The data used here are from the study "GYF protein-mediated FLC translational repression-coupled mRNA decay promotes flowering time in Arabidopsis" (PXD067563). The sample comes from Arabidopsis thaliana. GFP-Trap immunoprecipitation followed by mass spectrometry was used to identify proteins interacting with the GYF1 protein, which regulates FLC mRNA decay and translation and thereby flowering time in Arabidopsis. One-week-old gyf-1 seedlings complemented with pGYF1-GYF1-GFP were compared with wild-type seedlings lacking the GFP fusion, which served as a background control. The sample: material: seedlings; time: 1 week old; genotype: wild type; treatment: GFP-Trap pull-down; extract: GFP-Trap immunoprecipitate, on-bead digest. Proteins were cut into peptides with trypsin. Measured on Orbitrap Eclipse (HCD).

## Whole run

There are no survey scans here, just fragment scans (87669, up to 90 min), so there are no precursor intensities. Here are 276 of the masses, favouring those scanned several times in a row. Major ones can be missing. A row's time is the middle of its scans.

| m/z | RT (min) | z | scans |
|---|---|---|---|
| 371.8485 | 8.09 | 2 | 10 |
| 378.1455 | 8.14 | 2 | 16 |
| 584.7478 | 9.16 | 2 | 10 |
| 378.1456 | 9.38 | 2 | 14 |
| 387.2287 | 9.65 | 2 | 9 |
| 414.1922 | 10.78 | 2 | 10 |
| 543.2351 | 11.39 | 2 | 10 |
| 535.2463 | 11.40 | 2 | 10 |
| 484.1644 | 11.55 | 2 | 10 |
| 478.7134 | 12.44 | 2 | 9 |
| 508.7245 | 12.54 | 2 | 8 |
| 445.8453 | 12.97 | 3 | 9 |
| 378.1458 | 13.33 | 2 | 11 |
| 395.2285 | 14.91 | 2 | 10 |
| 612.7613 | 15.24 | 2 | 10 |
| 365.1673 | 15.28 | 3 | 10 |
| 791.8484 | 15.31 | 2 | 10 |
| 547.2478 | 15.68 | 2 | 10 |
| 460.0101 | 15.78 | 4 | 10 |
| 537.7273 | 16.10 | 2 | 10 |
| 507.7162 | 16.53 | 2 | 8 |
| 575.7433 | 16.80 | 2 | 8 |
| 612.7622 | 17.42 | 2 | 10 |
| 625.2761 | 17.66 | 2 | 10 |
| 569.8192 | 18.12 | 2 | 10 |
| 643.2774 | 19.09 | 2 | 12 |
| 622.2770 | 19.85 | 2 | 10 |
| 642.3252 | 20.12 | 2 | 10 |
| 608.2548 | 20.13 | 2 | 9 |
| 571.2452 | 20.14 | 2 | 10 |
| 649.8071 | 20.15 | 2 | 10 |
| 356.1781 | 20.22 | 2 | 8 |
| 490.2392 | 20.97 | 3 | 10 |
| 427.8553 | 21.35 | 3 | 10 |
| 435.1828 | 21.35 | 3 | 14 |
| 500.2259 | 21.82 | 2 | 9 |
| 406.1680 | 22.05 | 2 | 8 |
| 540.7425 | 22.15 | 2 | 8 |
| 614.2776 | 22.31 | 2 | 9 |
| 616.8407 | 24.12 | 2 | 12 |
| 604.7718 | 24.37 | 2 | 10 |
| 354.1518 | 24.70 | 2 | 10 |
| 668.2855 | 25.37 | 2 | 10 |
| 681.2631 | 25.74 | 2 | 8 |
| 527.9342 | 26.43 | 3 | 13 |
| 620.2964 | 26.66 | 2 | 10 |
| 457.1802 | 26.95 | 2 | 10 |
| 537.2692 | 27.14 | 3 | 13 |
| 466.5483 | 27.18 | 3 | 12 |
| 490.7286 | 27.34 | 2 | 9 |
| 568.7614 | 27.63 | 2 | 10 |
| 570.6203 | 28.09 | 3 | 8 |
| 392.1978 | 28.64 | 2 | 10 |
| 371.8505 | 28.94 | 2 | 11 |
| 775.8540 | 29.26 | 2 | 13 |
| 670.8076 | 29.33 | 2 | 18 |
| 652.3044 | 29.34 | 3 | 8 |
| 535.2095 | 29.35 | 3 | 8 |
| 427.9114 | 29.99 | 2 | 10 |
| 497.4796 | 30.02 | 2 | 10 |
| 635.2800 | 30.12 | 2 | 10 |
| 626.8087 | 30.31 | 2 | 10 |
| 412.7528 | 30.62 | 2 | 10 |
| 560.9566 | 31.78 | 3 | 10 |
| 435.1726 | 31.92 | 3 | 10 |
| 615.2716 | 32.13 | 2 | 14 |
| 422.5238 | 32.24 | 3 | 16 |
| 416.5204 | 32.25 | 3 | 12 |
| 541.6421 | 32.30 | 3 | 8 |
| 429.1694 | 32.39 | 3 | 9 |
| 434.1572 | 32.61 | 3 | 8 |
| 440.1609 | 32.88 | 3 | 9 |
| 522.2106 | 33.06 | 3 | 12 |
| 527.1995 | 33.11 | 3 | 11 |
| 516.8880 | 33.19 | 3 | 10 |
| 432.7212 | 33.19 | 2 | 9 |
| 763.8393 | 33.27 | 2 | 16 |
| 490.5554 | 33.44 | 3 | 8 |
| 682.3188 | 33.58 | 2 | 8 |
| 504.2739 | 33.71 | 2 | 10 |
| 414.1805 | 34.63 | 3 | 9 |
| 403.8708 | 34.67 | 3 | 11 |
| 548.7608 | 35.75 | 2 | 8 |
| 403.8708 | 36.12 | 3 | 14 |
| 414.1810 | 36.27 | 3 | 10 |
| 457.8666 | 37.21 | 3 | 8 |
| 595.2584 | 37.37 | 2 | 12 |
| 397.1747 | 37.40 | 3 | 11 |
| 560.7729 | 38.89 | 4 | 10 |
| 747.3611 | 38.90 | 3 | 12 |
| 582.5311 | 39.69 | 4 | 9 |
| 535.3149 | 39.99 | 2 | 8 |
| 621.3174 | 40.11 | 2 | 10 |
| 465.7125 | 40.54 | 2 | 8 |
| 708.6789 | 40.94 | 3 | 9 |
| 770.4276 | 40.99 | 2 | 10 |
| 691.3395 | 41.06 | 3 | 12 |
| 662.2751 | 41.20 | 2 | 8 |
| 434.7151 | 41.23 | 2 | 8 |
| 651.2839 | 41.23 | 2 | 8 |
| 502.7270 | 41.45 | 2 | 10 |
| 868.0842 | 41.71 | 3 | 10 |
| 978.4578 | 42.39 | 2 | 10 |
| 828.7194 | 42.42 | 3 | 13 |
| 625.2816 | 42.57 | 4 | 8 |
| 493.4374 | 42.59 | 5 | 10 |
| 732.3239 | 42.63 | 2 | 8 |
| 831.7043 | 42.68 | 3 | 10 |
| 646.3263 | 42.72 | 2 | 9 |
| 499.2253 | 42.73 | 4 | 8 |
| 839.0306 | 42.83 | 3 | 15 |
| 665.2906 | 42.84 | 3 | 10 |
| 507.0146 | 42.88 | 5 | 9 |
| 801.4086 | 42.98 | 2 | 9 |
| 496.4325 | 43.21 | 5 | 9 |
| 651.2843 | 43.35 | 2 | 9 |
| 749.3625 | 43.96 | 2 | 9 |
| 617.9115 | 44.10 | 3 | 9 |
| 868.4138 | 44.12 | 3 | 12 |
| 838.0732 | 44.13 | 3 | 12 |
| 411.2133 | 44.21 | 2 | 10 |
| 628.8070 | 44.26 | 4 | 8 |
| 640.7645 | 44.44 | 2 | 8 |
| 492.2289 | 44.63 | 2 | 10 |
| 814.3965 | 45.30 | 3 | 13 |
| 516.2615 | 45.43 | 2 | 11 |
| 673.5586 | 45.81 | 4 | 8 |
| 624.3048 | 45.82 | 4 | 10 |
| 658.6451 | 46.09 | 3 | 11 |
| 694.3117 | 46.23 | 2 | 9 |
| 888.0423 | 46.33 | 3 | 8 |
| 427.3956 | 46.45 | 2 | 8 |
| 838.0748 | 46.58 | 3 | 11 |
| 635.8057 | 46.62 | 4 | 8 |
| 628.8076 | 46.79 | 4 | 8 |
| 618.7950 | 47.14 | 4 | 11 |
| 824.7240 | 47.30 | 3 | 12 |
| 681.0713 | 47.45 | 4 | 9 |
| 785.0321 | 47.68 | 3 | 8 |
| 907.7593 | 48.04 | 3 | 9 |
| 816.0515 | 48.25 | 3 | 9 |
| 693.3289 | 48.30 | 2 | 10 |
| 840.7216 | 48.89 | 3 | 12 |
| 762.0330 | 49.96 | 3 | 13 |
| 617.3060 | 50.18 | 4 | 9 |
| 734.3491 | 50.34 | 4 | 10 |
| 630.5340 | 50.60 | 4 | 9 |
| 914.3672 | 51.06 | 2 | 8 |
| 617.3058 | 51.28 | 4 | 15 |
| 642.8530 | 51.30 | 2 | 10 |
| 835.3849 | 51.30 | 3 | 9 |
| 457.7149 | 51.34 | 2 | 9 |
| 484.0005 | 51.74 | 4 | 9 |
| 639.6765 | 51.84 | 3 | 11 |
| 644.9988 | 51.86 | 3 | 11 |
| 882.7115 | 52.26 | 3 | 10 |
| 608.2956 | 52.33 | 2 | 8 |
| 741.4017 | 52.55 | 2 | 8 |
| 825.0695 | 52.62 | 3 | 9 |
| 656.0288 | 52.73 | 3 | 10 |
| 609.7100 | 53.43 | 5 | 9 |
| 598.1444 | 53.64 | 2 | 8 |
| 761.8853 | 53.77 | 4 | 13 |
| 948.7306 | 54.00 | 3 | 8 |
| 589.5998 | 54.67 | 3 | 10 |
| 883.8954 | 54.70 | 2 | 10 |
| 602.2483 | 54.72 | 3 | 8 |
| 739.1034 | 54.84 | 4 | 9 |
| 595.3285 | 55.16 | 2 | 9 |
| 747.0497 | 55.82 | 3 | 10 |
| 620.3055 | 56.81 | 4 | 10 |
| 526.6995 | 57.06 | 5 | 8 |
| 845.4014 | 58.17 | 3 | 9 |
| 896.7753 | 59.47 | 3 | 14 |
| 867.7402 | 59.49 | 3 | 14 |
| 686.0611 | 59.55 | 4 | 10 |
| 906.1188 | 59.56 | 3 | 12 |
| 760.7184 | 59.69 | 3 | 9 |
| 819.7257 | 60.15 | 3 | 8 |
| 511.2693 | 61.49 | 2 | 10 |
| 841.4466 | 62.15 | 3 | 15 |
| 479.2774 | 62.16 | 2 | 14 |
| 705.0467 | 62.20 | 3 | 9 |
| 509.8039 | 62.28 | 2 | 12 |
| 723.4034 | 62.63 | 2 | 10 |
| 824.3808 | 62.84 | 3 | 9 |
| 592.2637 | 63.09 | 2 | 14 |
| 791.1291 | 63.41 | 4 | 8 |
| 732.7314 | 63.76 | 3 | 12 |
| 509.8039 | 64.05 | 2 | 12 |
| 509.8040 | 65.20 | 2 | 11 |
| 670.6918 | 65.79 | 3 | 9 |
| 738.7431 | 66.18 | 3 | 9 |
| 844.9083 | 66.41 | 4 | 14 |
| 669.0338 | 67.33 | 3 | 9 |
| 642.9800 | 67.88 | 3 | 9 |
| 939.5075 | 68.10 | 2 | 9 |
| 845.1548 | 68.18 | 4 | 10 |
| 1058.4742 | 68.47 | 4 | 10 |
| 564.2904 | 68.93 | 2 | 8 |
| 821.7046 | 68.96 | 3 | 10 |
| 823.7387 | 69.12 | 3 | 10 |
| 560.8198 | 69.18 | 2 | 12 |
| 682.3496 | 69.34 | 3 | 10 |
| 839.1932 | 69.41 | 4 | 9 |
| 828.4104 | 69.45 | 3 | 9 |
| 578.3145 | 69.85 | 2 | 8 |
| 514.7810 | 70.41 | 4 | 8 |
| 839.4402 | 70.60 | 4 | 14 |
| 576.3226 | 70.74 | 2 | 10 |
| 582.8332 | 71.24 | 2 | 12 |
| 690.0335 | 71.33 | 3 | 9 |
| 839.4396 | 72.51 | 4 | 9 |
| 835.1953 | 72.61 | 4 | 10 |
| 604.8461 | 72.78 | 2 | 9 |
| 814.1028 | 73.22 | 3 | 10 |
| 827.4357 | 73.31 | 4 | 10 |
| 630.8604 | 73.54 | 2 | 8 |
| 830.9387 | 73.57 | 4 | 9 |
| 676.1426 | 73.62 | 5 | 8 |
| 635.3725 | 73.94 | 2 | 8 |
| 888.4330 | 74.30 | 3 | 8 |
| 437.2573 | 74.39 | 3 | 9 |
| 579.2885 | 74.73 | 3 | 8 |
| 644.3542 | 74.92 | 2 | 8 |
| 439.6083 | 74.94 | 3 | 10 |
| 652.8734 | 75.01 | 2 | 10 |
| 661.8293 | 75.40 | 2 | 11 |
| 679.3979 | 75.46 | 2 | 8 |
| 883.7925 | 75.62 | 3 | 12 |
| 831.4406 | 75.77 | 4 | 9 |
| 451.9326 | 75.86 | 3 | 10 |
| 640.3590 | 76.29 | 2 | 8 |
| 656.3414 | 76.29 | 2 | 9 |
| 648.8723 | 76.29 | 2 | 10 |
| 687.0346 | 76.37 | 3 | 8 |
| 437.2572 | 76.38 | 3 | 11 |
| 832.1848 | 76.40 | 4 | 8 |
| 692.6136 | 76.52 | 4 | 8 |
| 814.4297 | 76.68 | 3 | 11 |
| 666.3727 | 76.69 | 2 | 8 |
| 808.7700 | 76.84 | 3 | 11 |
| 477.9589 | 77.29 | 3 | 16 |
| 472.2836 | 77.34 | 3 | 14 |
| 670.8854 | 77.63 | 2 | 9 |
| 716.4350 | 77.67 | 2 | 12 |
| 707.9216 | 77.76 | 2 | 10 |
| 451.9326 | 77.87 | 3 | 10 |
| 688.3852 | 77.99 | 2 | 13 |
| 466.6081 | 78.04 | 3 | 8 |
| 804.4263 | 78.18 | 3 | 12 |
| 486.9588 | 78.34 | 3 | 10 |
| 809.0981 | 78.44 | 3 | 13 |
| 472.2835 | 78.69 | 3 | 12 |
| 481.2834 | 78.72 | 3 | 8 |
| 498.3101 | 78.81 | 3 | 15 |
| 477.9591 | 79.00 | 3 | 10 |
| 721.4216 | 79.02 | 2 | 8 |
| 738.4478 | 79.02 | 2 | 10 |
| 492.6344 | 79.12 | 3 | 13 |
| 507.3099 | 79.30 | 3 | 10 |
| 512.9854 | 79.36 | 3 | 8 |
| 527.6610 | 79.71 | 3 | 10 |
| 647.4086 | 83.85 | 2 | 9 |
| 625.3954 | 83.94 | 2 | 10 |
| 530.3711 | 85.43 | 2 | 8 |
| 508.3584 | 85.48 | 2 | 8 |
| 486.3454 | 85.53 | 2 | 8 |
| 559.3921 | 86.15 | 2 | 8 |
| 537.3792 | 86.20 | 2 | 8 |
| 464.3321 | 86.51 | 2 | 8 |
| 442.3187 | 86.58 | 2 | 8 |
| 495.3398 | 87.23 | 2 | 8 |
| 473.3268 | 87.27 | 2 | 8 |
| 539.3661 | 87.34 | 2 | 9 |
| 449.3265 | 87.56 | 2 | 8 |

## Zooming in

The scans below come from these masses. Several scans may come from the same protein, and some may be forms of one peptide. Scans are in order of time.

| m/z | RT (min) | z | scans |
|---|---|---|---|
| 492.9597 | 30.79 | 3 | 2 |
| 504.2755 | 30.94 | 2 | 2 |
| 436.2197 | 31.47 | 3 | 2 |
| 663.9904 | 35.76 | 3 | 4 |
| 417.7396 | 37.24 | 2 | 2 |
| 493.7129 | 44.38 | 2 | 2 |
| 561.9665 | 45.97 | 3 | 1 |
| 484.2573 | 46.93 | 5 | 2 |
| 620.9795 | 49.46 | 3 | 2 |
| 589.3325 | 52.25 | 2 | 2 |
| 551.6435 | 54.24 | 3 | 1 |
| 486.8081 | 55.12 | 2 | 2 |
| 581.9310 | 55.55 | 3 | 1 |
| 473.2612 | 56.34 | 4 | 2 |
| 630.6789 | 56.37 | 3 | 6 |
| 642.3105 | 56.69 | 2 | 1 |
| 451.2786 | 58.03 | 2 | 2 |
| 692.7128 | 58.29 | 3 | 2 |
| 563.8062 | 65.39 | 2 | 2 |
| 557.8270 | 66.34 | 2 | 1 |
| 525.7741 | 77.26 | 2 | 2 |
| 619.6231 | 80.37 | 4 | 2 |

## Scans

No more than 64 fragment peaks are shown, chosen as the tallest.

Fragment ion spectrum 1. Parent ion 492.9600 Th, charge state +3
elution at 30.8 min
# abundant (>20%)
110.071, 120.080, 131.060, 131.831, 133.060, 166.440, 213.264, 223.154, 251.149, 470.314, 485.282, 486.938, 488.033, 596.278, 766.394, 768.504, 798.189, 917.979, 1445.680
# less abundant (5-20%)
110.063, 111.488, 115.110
Peak assignments:
ion	m/z
y7	768.504
b2 +HL	251.149
b7	596.278
b9 +LG	766.394
a2	223.154
Imm-H	110.071
Matches:
1) HLGSGSGLGLVRPVK (90%)

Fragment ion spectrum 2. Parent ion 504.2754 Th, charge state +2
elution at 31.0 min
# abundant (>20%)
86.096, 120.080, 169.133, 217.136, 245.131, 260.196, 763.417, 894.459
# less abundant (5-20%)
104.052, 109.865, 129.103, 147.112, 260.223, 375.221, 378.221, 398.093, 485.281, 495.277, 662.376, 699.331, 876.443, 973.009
Peak assignments:
ion	m/z
y1 +K	147.112
y2 +I	260.196
y3 +D	375.221
y6 +STV	662.376
y7 +T	763.417
y8 +M	894.459
b2 +IM	245.131
y1-H2O	129.103
y8-H2O	876.443
a2	217.136
Imm-L/I	86.096
Imm-M	104.052
Matches:
1) IMTSTVDIK (99%)

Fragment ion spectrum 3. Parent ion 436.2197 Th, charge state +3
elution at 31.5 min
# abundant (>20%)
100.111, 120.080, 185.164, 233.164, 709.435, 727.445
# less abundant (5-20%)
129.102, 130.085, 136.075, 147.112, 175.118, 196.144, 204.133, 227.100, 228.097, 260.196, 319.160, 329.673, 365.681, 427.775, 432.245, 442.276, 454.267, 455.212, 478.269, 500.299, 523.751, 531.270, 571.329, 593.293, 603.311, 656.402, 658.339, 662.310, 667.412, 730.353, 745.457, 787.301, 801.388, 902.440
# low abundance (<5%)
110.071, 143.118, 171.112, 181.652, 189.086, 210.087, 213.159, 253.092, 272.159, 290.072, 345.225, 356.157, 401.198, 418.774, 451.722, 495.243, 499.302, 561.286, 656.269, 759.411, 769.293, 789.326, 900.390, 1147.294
Peak assignments:
ion	m/z
y1 +K	147.112
y2 +L	260.196
y4 +SM	478.269
y5 +D	593.293
y6 +H	730.353
y6^2+	365.681
y7 +A	801.388
y7^2+	401.198
y8 +T	902.440
y8^2+	451.722
y9^2+ +S	495.243
y10^2+ +G	523.751
y1-H2O	129.102
y1-NH3	130.085
a2	233.164
Imm-H	110.071
Imm-F	120.080
Matches:
1) FLGSTAHDSMLK (99%)

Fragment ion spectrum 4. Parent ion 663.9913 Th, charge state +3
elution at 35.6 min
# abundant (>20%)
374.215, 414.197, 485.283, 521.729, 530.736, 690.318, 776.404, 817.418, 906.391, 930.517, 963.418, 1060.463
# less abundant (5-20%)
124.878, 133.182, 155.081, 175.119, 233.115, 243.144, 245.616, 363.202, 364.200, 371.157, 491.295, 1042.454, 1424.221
Peak assignments:
ion	m/z
y1 +R	175.119
y3 +QA	374.215
y6 +NSD	690.318
y8 +TD	906.391
y9 +G	963.418
y10 +P	1060.463
y10^2+	530.736
b10	817.418
y10-H2O	1042.454
y10-H2O^2+	521.729
internal-GP	155.081
internal-PPPA	363.202
internal-PGTD	371.157
Matches:
1) VGPPPAPSGGLPGTDNSDQAR (90%)

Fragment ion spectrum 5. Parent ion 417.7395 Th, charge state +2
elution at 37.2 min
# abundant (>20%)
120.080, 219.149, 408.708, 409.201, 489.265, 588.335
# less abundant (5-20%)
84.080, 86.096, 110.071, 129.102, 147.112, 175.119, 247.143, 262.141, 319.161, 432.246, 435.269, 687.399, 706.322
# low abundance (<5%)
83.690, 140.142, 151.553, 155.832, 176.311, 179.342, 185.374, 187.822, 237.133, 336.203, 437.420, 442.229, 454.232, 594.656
Peak assignments:
ion	m/z
y1 +K	147.112
y2 +D	262.141
y3 +G	319.161
y4 +L	432.246
y5 +G	489.265
y6 +V	588.335
y7 +V	687.399
b2 +FV	247.143
y1-H2O	129.102
a2	219.149
Imm-K-NH3	84.080
Imm-L/I	86.096
Imm-F	120.080
Matches:
1) FVVGLGDK (99%)

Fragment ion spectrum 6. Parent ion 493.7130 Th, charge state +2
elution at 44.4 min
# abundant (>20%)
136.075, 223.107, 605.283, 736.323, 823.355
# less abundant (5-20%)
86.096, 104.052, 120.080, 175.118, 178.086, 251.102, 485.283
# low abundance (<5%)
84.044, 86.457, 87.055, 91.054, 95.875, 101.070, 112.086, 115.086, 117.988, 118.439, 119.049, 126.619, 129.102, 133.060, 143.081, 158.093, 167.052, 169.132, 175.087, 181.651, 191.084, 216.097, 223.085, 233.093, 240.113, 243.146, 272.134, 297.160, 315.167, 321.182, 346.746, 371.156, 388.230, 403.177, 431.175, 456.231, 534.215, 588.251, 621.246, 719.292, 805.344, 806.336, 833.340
Peak assignments: no ion series assigned
Matches: no reliable match

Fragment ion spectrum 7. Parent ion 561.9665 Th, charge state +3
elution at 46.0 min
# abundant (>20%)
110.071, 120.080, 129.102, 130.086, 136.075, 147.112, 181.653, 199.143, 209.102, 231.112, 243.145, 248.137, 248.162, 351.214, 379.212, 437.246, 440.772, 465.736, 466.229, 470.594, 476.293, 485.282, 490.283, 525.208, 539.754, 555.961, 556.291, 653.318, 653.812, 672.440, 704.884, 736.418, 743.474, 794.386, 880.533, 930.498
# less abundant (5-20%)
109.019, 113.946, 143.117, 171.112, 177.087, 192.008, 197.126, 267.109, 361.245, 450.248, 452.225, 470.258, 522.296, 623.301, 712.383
Peak assignments:
ion	m/z
y1 +K	147.112
y2 +T	248.162
y3 +I	361.245
y4 +E	490.283
y6 +FV	736.418
y7^2+ +H	437.246
y8 +G	930.498
y9^2+ +I	522.296
y12^2+ +HEV	704.884
y12^3+	470.258
y1-H2O	129.102
y1-NH3	130.086
b4-NH3	525.208
b5-H2O	623.301
b7-NH3	794.386
b8-H2O^2+	465.736
b8-NH3^2+	466.229
b9-NH3^2+	539.754
b11-H2O^2+	653.318
b11-NH3^2+	653.812
a2	248.137
parent-H2O^3+	555.961
parent-NH3^3+	556.291
internal-IG-CO	143.117
internal-IG	171.112
internal-HE	267.109
Imm-H	110.071
Imm-F	120.080
y12^3+ M+1	470.594
Matches:
1) QFHEVIGHFVEITK (99%)

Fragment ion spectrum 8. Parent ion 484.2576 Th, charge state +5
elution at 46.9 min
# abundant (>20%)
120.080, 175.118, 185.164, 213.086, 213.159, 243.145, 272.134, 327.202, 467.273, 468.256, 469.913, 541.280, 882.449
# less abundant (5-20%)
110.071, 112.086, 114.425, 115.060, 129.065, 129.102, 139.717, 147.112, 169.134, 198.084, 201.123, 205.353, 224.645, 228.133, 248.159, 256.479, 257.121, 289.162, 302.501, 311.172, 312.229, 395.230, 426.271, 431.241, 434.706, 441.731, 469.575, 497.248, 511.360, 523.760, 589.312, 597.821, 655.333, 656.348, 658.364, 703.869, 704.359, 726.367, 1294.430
Peak assignments:
ion	m/z
y1 +K	147.112
y2 +T	248.159
y3 +F	395.230
y5 +GH	589.312
y6 +H	726.367
y8 +GV	882.449
y8^2+	441.731
y10^2+ +AQ	541.280
y11^2+ +I	597.821
y12^2+ +D	655.333
y13^2+ +P	703.869
y13^3+	469.575
b2 +VL	213.159
b3 +V	312.229
b4 +N	426.271
y1-H2O	129.102
y9-NH3^2+	497.248
a2	185.164
internal-AQG	257.121
internal-LVN	327.202
Imm-H	110.071
Imm-F	120.080
Matches:
1) VLVNIEQQSPDIAQGVHGHFTK (99%)

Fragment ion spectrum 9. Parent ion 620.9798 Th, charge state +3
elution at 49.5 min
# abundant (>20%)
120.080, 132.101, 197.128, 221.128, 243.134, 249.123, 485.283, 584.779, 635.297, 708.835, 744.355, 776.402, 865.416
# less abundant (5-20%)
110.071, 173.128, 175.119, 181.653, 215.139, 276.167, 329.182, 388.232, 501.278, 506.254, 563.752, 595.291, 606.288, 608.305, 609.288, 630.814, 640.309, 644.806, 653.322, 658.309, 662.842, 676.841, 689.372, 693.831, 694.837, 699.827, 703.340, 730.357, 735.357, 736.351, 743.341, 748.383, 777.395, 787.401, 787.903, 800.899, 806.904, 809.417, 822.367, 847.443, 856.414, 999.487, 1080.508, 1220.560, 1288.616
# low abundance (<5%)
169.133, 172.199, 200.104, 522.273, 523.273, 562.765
Peak assignments:
ion	m/z
y1 +L	132.101
y14^2+	806.904
b2 +TF	249.123
b6	743.341
b7 +I	856.414
b9 +SH	1080.508
b10^2+ +H	609.288
b11 +A	1288.616
b11^2+	644.806
b12^2+ +Q	708.835
b13^2+ +A	744.355
b14^2+ +L	800.899
b15^2+ +E	865.416
y2-H2O	243.134
y12-H2O^2+	676.841
b12-H2O^2+	699.827
b13-H2O^2+	735.357
a2	221.128
internal-AQ	200.104
Imm-H	110.071
Imm-F	120.080
Matches:
1) TFIEDHISHHAQALEL (99%)

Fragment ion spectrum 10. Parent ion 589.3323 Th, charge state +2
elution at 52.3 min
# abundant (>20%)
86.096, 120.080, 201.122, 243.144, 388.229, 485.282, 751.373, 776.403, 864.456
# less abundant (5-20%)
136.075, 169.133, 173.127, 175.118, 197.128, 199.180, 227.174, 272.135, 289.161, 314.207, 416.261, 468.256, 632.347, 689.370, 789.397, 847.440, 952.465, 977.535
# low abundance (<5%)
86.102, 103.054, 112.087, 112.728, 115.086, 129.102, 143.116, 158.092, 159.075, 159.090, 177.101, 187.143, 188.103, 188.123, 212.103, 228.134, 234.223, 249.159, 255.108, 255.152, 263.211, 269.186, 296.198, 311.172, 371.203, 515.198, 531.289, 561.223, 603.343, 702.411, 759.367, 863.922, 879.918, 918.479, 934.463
Peak assignments:
ion	m/z
y1 +R	175.118
y4 +GLA	416.261
y5 +D	531.289
y7 +YG	751.373
y8 +L	864.456
y9 +I	977.535
b2 +SL	201.122
b3 +I	314.207
y1-NH3	158.092
b3-H2O	296.198
a2	173.127
Imm-L/I	86.096
Imm-R-NH3	112.087
Imm-Y	136.075
Matches:
1) SLILYGDGLAR (99%)

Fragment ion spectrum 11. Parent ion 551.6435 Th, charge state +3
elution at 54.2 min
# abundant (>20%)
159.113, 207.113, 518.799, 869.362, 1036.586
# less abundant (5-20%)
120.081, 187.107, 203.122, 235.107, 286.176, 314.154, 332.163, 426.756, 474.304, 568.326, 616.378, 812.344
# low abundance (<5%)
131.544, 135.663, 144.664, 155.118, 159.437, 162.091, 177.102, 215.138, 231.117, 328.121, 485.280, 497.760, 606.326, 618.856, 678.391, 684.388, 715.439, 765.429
Peak assignments:
ion	m/z
y6	616.378
y7 +V	715.439
y8^2+ +H	426.756
y10 +PS	1036.586
y10^2+	518.799
y12^2+ +TV	618.856
b2 +SV	187.107
b3 +V	286.176
a2	159.113
internal-VMT-H2O	314.154
internal-VMT	332.163
Matches:
1) SVVMTVPSHVASGLLR (99%)

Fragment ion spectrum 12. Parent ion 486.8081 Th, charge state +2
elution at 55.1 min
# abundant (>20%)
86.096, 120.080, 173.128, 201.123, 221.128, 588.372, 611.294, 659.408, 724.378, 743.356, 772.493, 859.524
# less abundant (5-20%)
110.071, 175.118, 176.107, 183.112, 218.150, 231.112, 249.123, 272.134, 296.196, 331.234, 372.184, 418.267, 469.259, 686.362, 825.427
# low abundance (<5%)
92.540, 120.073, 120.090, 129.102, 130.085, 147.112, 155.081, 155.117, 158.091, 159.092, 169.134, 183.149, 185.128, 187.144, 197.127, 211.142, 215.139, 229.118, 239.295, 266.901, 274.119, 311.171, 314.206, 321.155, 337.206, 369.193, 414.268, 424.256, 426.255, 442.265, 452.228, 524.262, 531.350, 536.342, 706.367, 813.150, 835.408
Peak assignments:
ion	m/z
y1 +K	147.112
y2 +A	218.150
y3 +L	331.234
y4 +S	418.267
y5 +L	531.350
y6 +G	588.372
y7 +A	659.408
y8 +L	772.493
y9 +S	859.524
b2 +IS	201.123
b3 +L	314.206
b5 +AG	442.265
y1-H2O	129.102
y1-NH3	130.085
b2-H2O	183.112
b3-H2O	296.196
b5-H2O	424.256
a2	173.128
a5	414.268
internal-LA	185.128
Imm-L/I	86.096
Matches:
1) ISLAGLSLAK (99%)

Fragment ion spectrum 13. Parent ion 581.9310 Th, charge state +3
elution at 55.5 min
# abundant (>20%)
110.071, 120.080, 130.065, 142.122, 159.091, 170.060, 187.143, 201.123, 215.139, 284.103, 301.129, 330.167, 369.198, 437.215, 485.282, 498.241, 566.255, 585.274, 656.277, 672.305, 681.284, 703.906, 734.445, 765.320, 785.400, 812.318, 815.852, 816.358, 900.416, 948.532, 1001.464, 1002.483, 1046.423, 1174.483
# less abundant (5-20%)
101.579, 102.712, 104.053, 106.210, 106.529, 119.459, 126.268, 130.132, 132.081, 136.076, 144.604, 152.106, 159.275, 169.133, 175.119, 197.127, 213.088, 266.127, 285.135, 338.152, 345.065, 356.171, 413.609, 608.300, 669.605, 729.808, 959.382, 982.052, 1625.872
Peak assignments:
ion	m/z
y3 +FRD	437.215
y4 +E	566.255
y5 +D	681.284
y6 +M	812.318
y7 +F	959.382
y8 +S	1046.423
y9 +Q	1174.483
y10^2+ +H	656.277
y11^2+ +F	729.808
y12^2+ +A	765.320
y13^2+ +T	815.852
b2 +LT	215.139
b7	785.400
b2-H2O	197.127
a2	187.143
internal-AFH	356.171
Imm-M	104.053
Imm-H	110.071
Imm-F	120.080
y13^2+ M+1	816.358
Matches:
1) LTAFHQSFMDEFRD (99%)

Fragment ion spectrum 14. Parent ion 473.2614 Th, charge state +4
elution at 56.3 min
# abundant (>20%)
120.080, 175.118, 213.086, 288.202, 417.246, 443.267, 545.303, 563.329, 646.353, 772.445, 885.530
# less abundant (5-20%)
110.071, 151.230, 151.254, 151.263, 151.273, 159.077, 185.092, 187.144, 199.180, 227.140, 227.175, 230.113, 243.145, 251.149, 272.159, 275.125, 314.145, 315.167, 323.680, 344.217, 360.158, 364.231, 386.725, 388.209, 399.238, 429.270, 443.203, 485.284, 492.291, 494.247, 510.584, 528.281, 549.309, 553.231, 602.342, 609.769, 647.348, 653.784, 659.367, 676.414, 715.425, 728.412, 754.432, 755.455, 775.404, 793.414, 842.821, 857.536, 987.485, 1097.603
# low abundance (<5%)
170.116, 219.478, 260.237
Peak assignments:
ion	m/z
y1 +R	175.118
y2 +L	288.202
y3 +E	417.246
y4 +Q	545.303
y5 +T	646.353
y5^2+	323.680
y6 +F	793.414
b2 +IL	227.175
b3 +H	364.231
b4^2+ +H	251.149
b5 +T	602.342
b6 +I	715.425
b7 +G	772.445
b7^2+	386.725
b8 +L	885.530
b8^2+	443.267
b10 +PD	1097.603
b10^2+	549.309
y3-H2O	399.238
y4-NH3	528.281
y5-NH3^2+	315.167
y6-H2O	775.404
y6-H2O^2+	388.209
y8-H2O	987.485
y8-H2O^2+	494.247
b7-H2O	754.432
a2	199.180
a8	857.536
internal-PD-CO	185.092
internal-PD	213.086
internal-TQ	230.113
internal-TIG	272.159
internal-HH	275.125
Imm-H	110.071
Imm-F	120.080
Matches:
1) ILHHTIGLPDFTQELR (99%)

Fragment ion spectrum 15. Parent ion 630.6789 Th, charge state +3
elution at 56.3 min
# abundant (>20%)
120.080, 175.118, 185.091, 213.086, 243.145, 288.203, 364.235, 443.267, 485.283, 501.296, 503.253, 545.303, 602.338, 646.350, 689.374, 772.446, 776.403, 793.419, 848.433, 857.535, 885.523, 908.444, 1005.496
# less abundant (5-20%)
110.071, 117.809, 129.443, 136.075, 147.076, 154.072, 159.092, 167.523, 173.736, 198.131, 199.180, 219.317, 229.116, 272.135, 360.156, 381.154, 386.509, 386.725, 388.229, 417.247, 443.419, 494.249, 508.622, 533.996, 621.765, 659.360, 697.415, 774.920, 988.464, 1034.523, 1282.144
The same neutral mass as scan 14, in a different charge state and at about the same time. Recurring here: that scan's b8, b8^2+, y1, y2, y3, y4, y5 and y6.
Peak assignments:
ion	m/z
y1 +R	175.118
y2 +L	288.203
y3 +E	417.247
y4 +Q	545.303
y5 +T	646.350
y6 +F	793.419
y7 +D	908.444
y8 +P	1005.496
y8^2+	503.253
b3 +ILH	364.235
b4 +H	501.296
b5 +T	602.338
b7 +IG	772.446
b7^2+	386.725
b8 +L	885.523
b8^2+	443.267
y8-NH3	988.464
y8-H2O^2+	494.249
b6-H2O	697.415
a2	199.180
a8	857.535
internal-PD-CO	185.091
internal-PD	213.086
internal-PDF	360.156
Imm-H	110.071
Imm-F	120.080
Matches:
1) ILHHTIGLPDFTQELR (99%)

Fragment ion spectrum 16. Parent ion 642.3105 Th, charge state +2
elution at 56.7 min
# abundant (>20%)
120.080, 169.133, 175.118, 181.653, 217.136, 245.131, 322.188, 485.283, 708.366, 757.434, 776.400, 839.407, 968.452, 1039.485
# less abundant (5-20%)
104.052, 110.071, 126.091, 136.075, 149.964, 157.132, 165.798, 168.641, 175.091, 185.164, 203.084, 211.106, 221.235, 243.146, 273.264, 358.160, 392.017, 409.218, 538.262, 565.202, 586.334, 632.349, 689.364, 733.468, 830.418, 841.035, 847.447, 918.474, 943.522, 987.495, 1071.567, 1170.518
Peak assignments:
ion	m/z
y1 +R	175.118
y2 +F	322.188
y3 +S	409.218
y4 +E	538.262
y6 +GL	708.366
y7 +M	839.407
y8 +E	968.452
y9 +A	1039.485
y10 +M	1170.518
b2 +LM	245.131
a2	217.136
internal-MA-CO	175.091
internal-MA	203.084
Imm-M	104.052
Imm-F	120.080
Matches:
1) LMAEMGLESFR (99%)

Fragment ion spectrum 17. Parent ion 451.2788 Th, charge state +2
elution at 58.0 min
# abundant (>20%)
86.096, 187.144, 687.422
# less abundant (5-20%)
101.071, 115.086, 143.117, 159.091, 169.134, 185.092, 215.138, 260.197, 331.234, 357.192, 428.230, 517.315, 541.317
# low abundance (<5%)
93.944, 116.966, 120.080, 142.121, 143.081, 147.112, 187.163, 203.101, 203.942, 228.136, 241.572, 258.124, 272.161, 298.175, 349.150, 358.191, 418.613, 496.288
Peak assignments:
ion	m/z
y1 +K	147.112
y2 +L	260.197
y3 +A	331.234
y4 +W	517.315
y6 +GL	687.422
b2 +TI	215.138
b3 +G	272.161
a2	187.144
internal-WA	258.124
internal-GLW	357.192
internal-GLWA	428.230
Imm-L/I	86.096
Imm-W	159.091
Matches:
1) TIGLWALK (99%)

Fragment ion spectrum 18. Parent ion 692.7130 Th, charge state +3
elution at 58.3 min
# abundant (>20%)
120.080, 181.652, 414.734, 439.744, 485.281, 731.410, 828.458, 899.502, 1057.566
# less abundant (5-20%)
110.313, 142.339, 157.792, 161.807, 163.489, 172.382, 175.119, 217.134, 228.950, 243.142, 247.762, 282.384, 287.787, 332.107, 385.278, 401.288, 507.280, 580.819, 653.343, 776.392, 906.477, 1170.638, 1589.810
Peak assignments:
ion	m/z
y1 +R	175.119
y3 +LL	401.288
y6 +SNE	731.410
y7 +P	828.458
y7^2+	414.734
y8 +A	899.502
y10 +GT	1057.566
y11 +I	1170.638
b6	653.343
b9 +PGV	906.477
a2	217.134
Imm-F	120.080
Matches:
1) FPGLTHPGVIGTAPSNELLR (90%)

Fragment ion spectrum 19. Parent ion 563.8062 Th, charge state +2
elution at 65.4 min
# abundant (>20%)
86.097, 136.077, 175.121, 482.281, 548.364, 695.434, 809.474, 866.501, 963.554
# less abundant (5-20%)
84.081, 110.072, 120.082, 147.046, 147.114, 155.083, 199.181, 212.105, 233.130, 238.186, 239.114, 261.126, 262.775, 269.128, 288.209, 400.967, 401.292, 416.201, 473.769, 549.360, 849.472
Peak assignments:
ion	m/z
y1 +R	175.121
y2 +L	288.209
y3 +L	401.292
y4 +F	548.364
y5 +F	695.434
y6 +N	809.474
y7 +G	866.501
y8 +P	963.554
y8^2+	482.281
b2 +YP	261.126
y7-NH3	849.472
y8-NH3^2+	473.769
a2	233.130
internal-PG	155.083
internal-PGN	269.128
internal-PGNF	416.201
Imm-L/I	86.097
Imm-F	120.082
Imm-Y	136.077
Matches:
1) YPGNFFLLR (99%)

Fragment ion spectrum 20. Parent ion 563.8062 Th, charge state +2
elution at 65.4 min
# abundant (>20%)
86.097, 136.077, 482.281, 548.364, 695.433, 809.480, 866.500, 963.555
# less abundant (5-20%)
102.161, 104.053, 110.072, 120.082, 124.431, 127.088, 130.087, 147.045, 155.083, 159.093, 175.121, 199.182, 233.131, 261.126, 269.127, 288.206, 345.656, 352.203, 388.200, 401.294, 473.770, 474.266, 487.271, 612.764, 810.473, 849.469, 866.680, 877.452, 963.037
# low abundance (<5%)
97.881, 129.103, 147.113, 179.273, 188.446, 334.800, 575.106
Same precursor as scan 19 and at about the same time. The peaks in common include that scan's y2, y3, y4, y5, y6, y7, y8 and y8^2+.
Peak assignments:
ion	m/z
y1 +R	175.121
y2 +L	288.206
y3 +L	401.294
y4 +F	548.364
y5 +F	695.433
y6 +N	809.480
y7 +G	866.500
y8 +P	963.555
y8^2+	482.281
b2 +YP	261.126
y7-NH3	849.469
y8-NH3^2+	473.770
a2	233.131
internal-PG-CO	127.088
internal-PG	155.083
internal-PGN	269.127
Imm-L/I	86.097
Imm-F	120.082
Imm-Y	136.077
Matches:
1) YPGNFFLLR (99%)

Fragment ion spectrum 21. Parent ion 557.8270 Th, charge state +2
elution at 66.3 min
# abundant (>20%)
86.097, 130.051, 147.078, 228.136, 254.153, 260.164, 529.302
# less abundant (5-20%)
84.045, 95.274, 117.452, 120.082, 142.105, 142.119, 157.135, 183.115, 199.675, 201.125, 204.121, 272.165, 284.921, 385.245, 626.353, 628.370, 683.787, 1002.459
Peak assignments:
ion	m/z
y1 +Q	147.078
y2 +L	260.164
b2 +VT	201.125
b3 +A	272.165
b4 +L	385.245
b6 +SG	529.302
b7 +V	628.370
y1-NH3	130.051
y6-NH3	626.353
b2-H2O	183.115
b3-H2O	254.153
internal-LN	228.136
Imm-Q-NH3	84.045
Imm-L/I	86.097
Matches:
1) VTALSGVLNLQ (99%)

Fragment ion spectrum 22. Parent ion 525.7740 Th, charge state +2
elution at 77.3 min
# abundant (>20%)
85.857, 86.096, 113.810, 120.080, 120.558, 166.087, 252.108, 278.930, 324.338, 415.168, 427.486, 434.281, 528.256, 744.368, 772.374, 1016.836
Peak assignments:
ion	m/z
y1 +F	166.087
b2 +HN	252.108
b3 +Y	415.168
b4 +I	528.256
b6 +PF	772.374
Imm-L/I	86.096
Imm-F	120.080
Matches:
1) HNYIPFLF (99%)

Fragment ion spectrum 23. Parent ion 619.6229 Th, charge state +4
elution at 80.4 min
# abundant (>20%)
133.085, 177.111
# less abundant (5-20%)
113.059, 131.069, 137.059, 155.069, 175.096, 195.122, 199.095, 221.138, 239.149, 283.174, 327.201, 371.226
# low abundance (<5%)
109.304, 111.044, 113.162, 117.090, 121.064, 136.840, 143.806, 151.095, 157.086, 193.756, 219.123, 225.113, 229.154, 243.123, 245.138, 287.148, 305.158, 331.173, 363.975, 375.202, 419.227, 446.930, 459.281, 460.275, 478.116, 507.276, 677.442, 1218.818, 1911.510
Peak assignments: no ion series assigned
Matches: unidentified

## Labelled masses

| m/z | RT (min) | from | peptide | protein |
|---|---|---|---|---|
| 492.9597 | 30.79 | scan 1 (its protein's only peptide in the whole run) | HLGSGSGLGLVRPVK | CSU1 (rests on one peptide) |
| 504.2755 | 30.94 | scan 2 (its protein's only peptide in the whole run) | IMTSTVDIK | At2g34160 (rests on one peptide) |
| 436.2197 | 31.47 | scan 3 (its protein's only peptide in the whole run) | FLGSTAHDSMLK | WDR55 (rests on one peptide) |
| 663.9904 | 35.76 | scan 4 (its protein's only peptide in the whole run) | VGPPPAPSGGLPGTDNSDQAR | 16 kDa subunit of oxygen evolving system of photosystem II (A0A178UY46) (rests on one peptide) |
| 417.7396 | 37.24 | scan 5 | FVVGLGDK | RPT1A |
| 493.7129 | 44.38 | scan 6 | unlabelled | - |
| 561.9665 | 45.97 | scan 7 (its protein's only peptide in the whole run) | QFHEVIGHFVEITK | PURA1 (rests on one peptide) |
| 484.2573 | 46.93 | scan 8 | VLVNIEQQSPDIAQGVHGHFTK | SAM1 (or a close relative) |
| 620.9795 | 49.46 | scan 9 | TFIEDHISHHAQALEL | SFGH |
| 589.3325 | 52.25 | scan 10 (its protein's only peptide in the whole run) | SLILYGDGLAR | hypothetical protein (A0A7G2FBZ1) (rests on one peptide) |
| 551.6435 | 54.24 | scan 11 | SVVMTVPSHVASGLLR | PPOX1 |
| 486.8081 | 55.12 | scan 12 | ISLAGLSLAK | ASP5 |
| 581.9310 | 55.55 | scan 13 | LTAFHQSFMDEFRD | ALAAT1 |
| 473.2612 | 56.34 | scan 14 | ILHHTIGLPDFTQELR | PDC2 |
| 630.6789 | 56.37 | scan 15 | ILHHTIGLPDFTQELR | PDC2 |
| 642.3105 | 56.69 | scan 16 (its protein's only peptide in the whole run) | LMAEMGLESFR | BGLU7 (or a close relative) (rests on one peptide) |
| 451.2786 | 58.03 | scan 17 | TIGLWALK | At5g39410 |
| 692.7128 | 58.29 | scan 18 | FPGLTHPGVIGTAPSNELLR | hypothetical protein (A0A7G2FAQ8) |
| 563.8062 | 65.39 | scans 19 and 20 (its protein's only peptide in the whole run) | YPGNFFLLR | TOPP4 (rests on one peptide) |
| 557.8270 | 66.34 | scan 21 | VTALSGVLNLQ | At5g26710 |
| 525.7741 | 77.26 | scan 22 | HNYIPFLF | UCH2 |
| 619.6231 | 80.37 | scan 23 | unlabelled | - |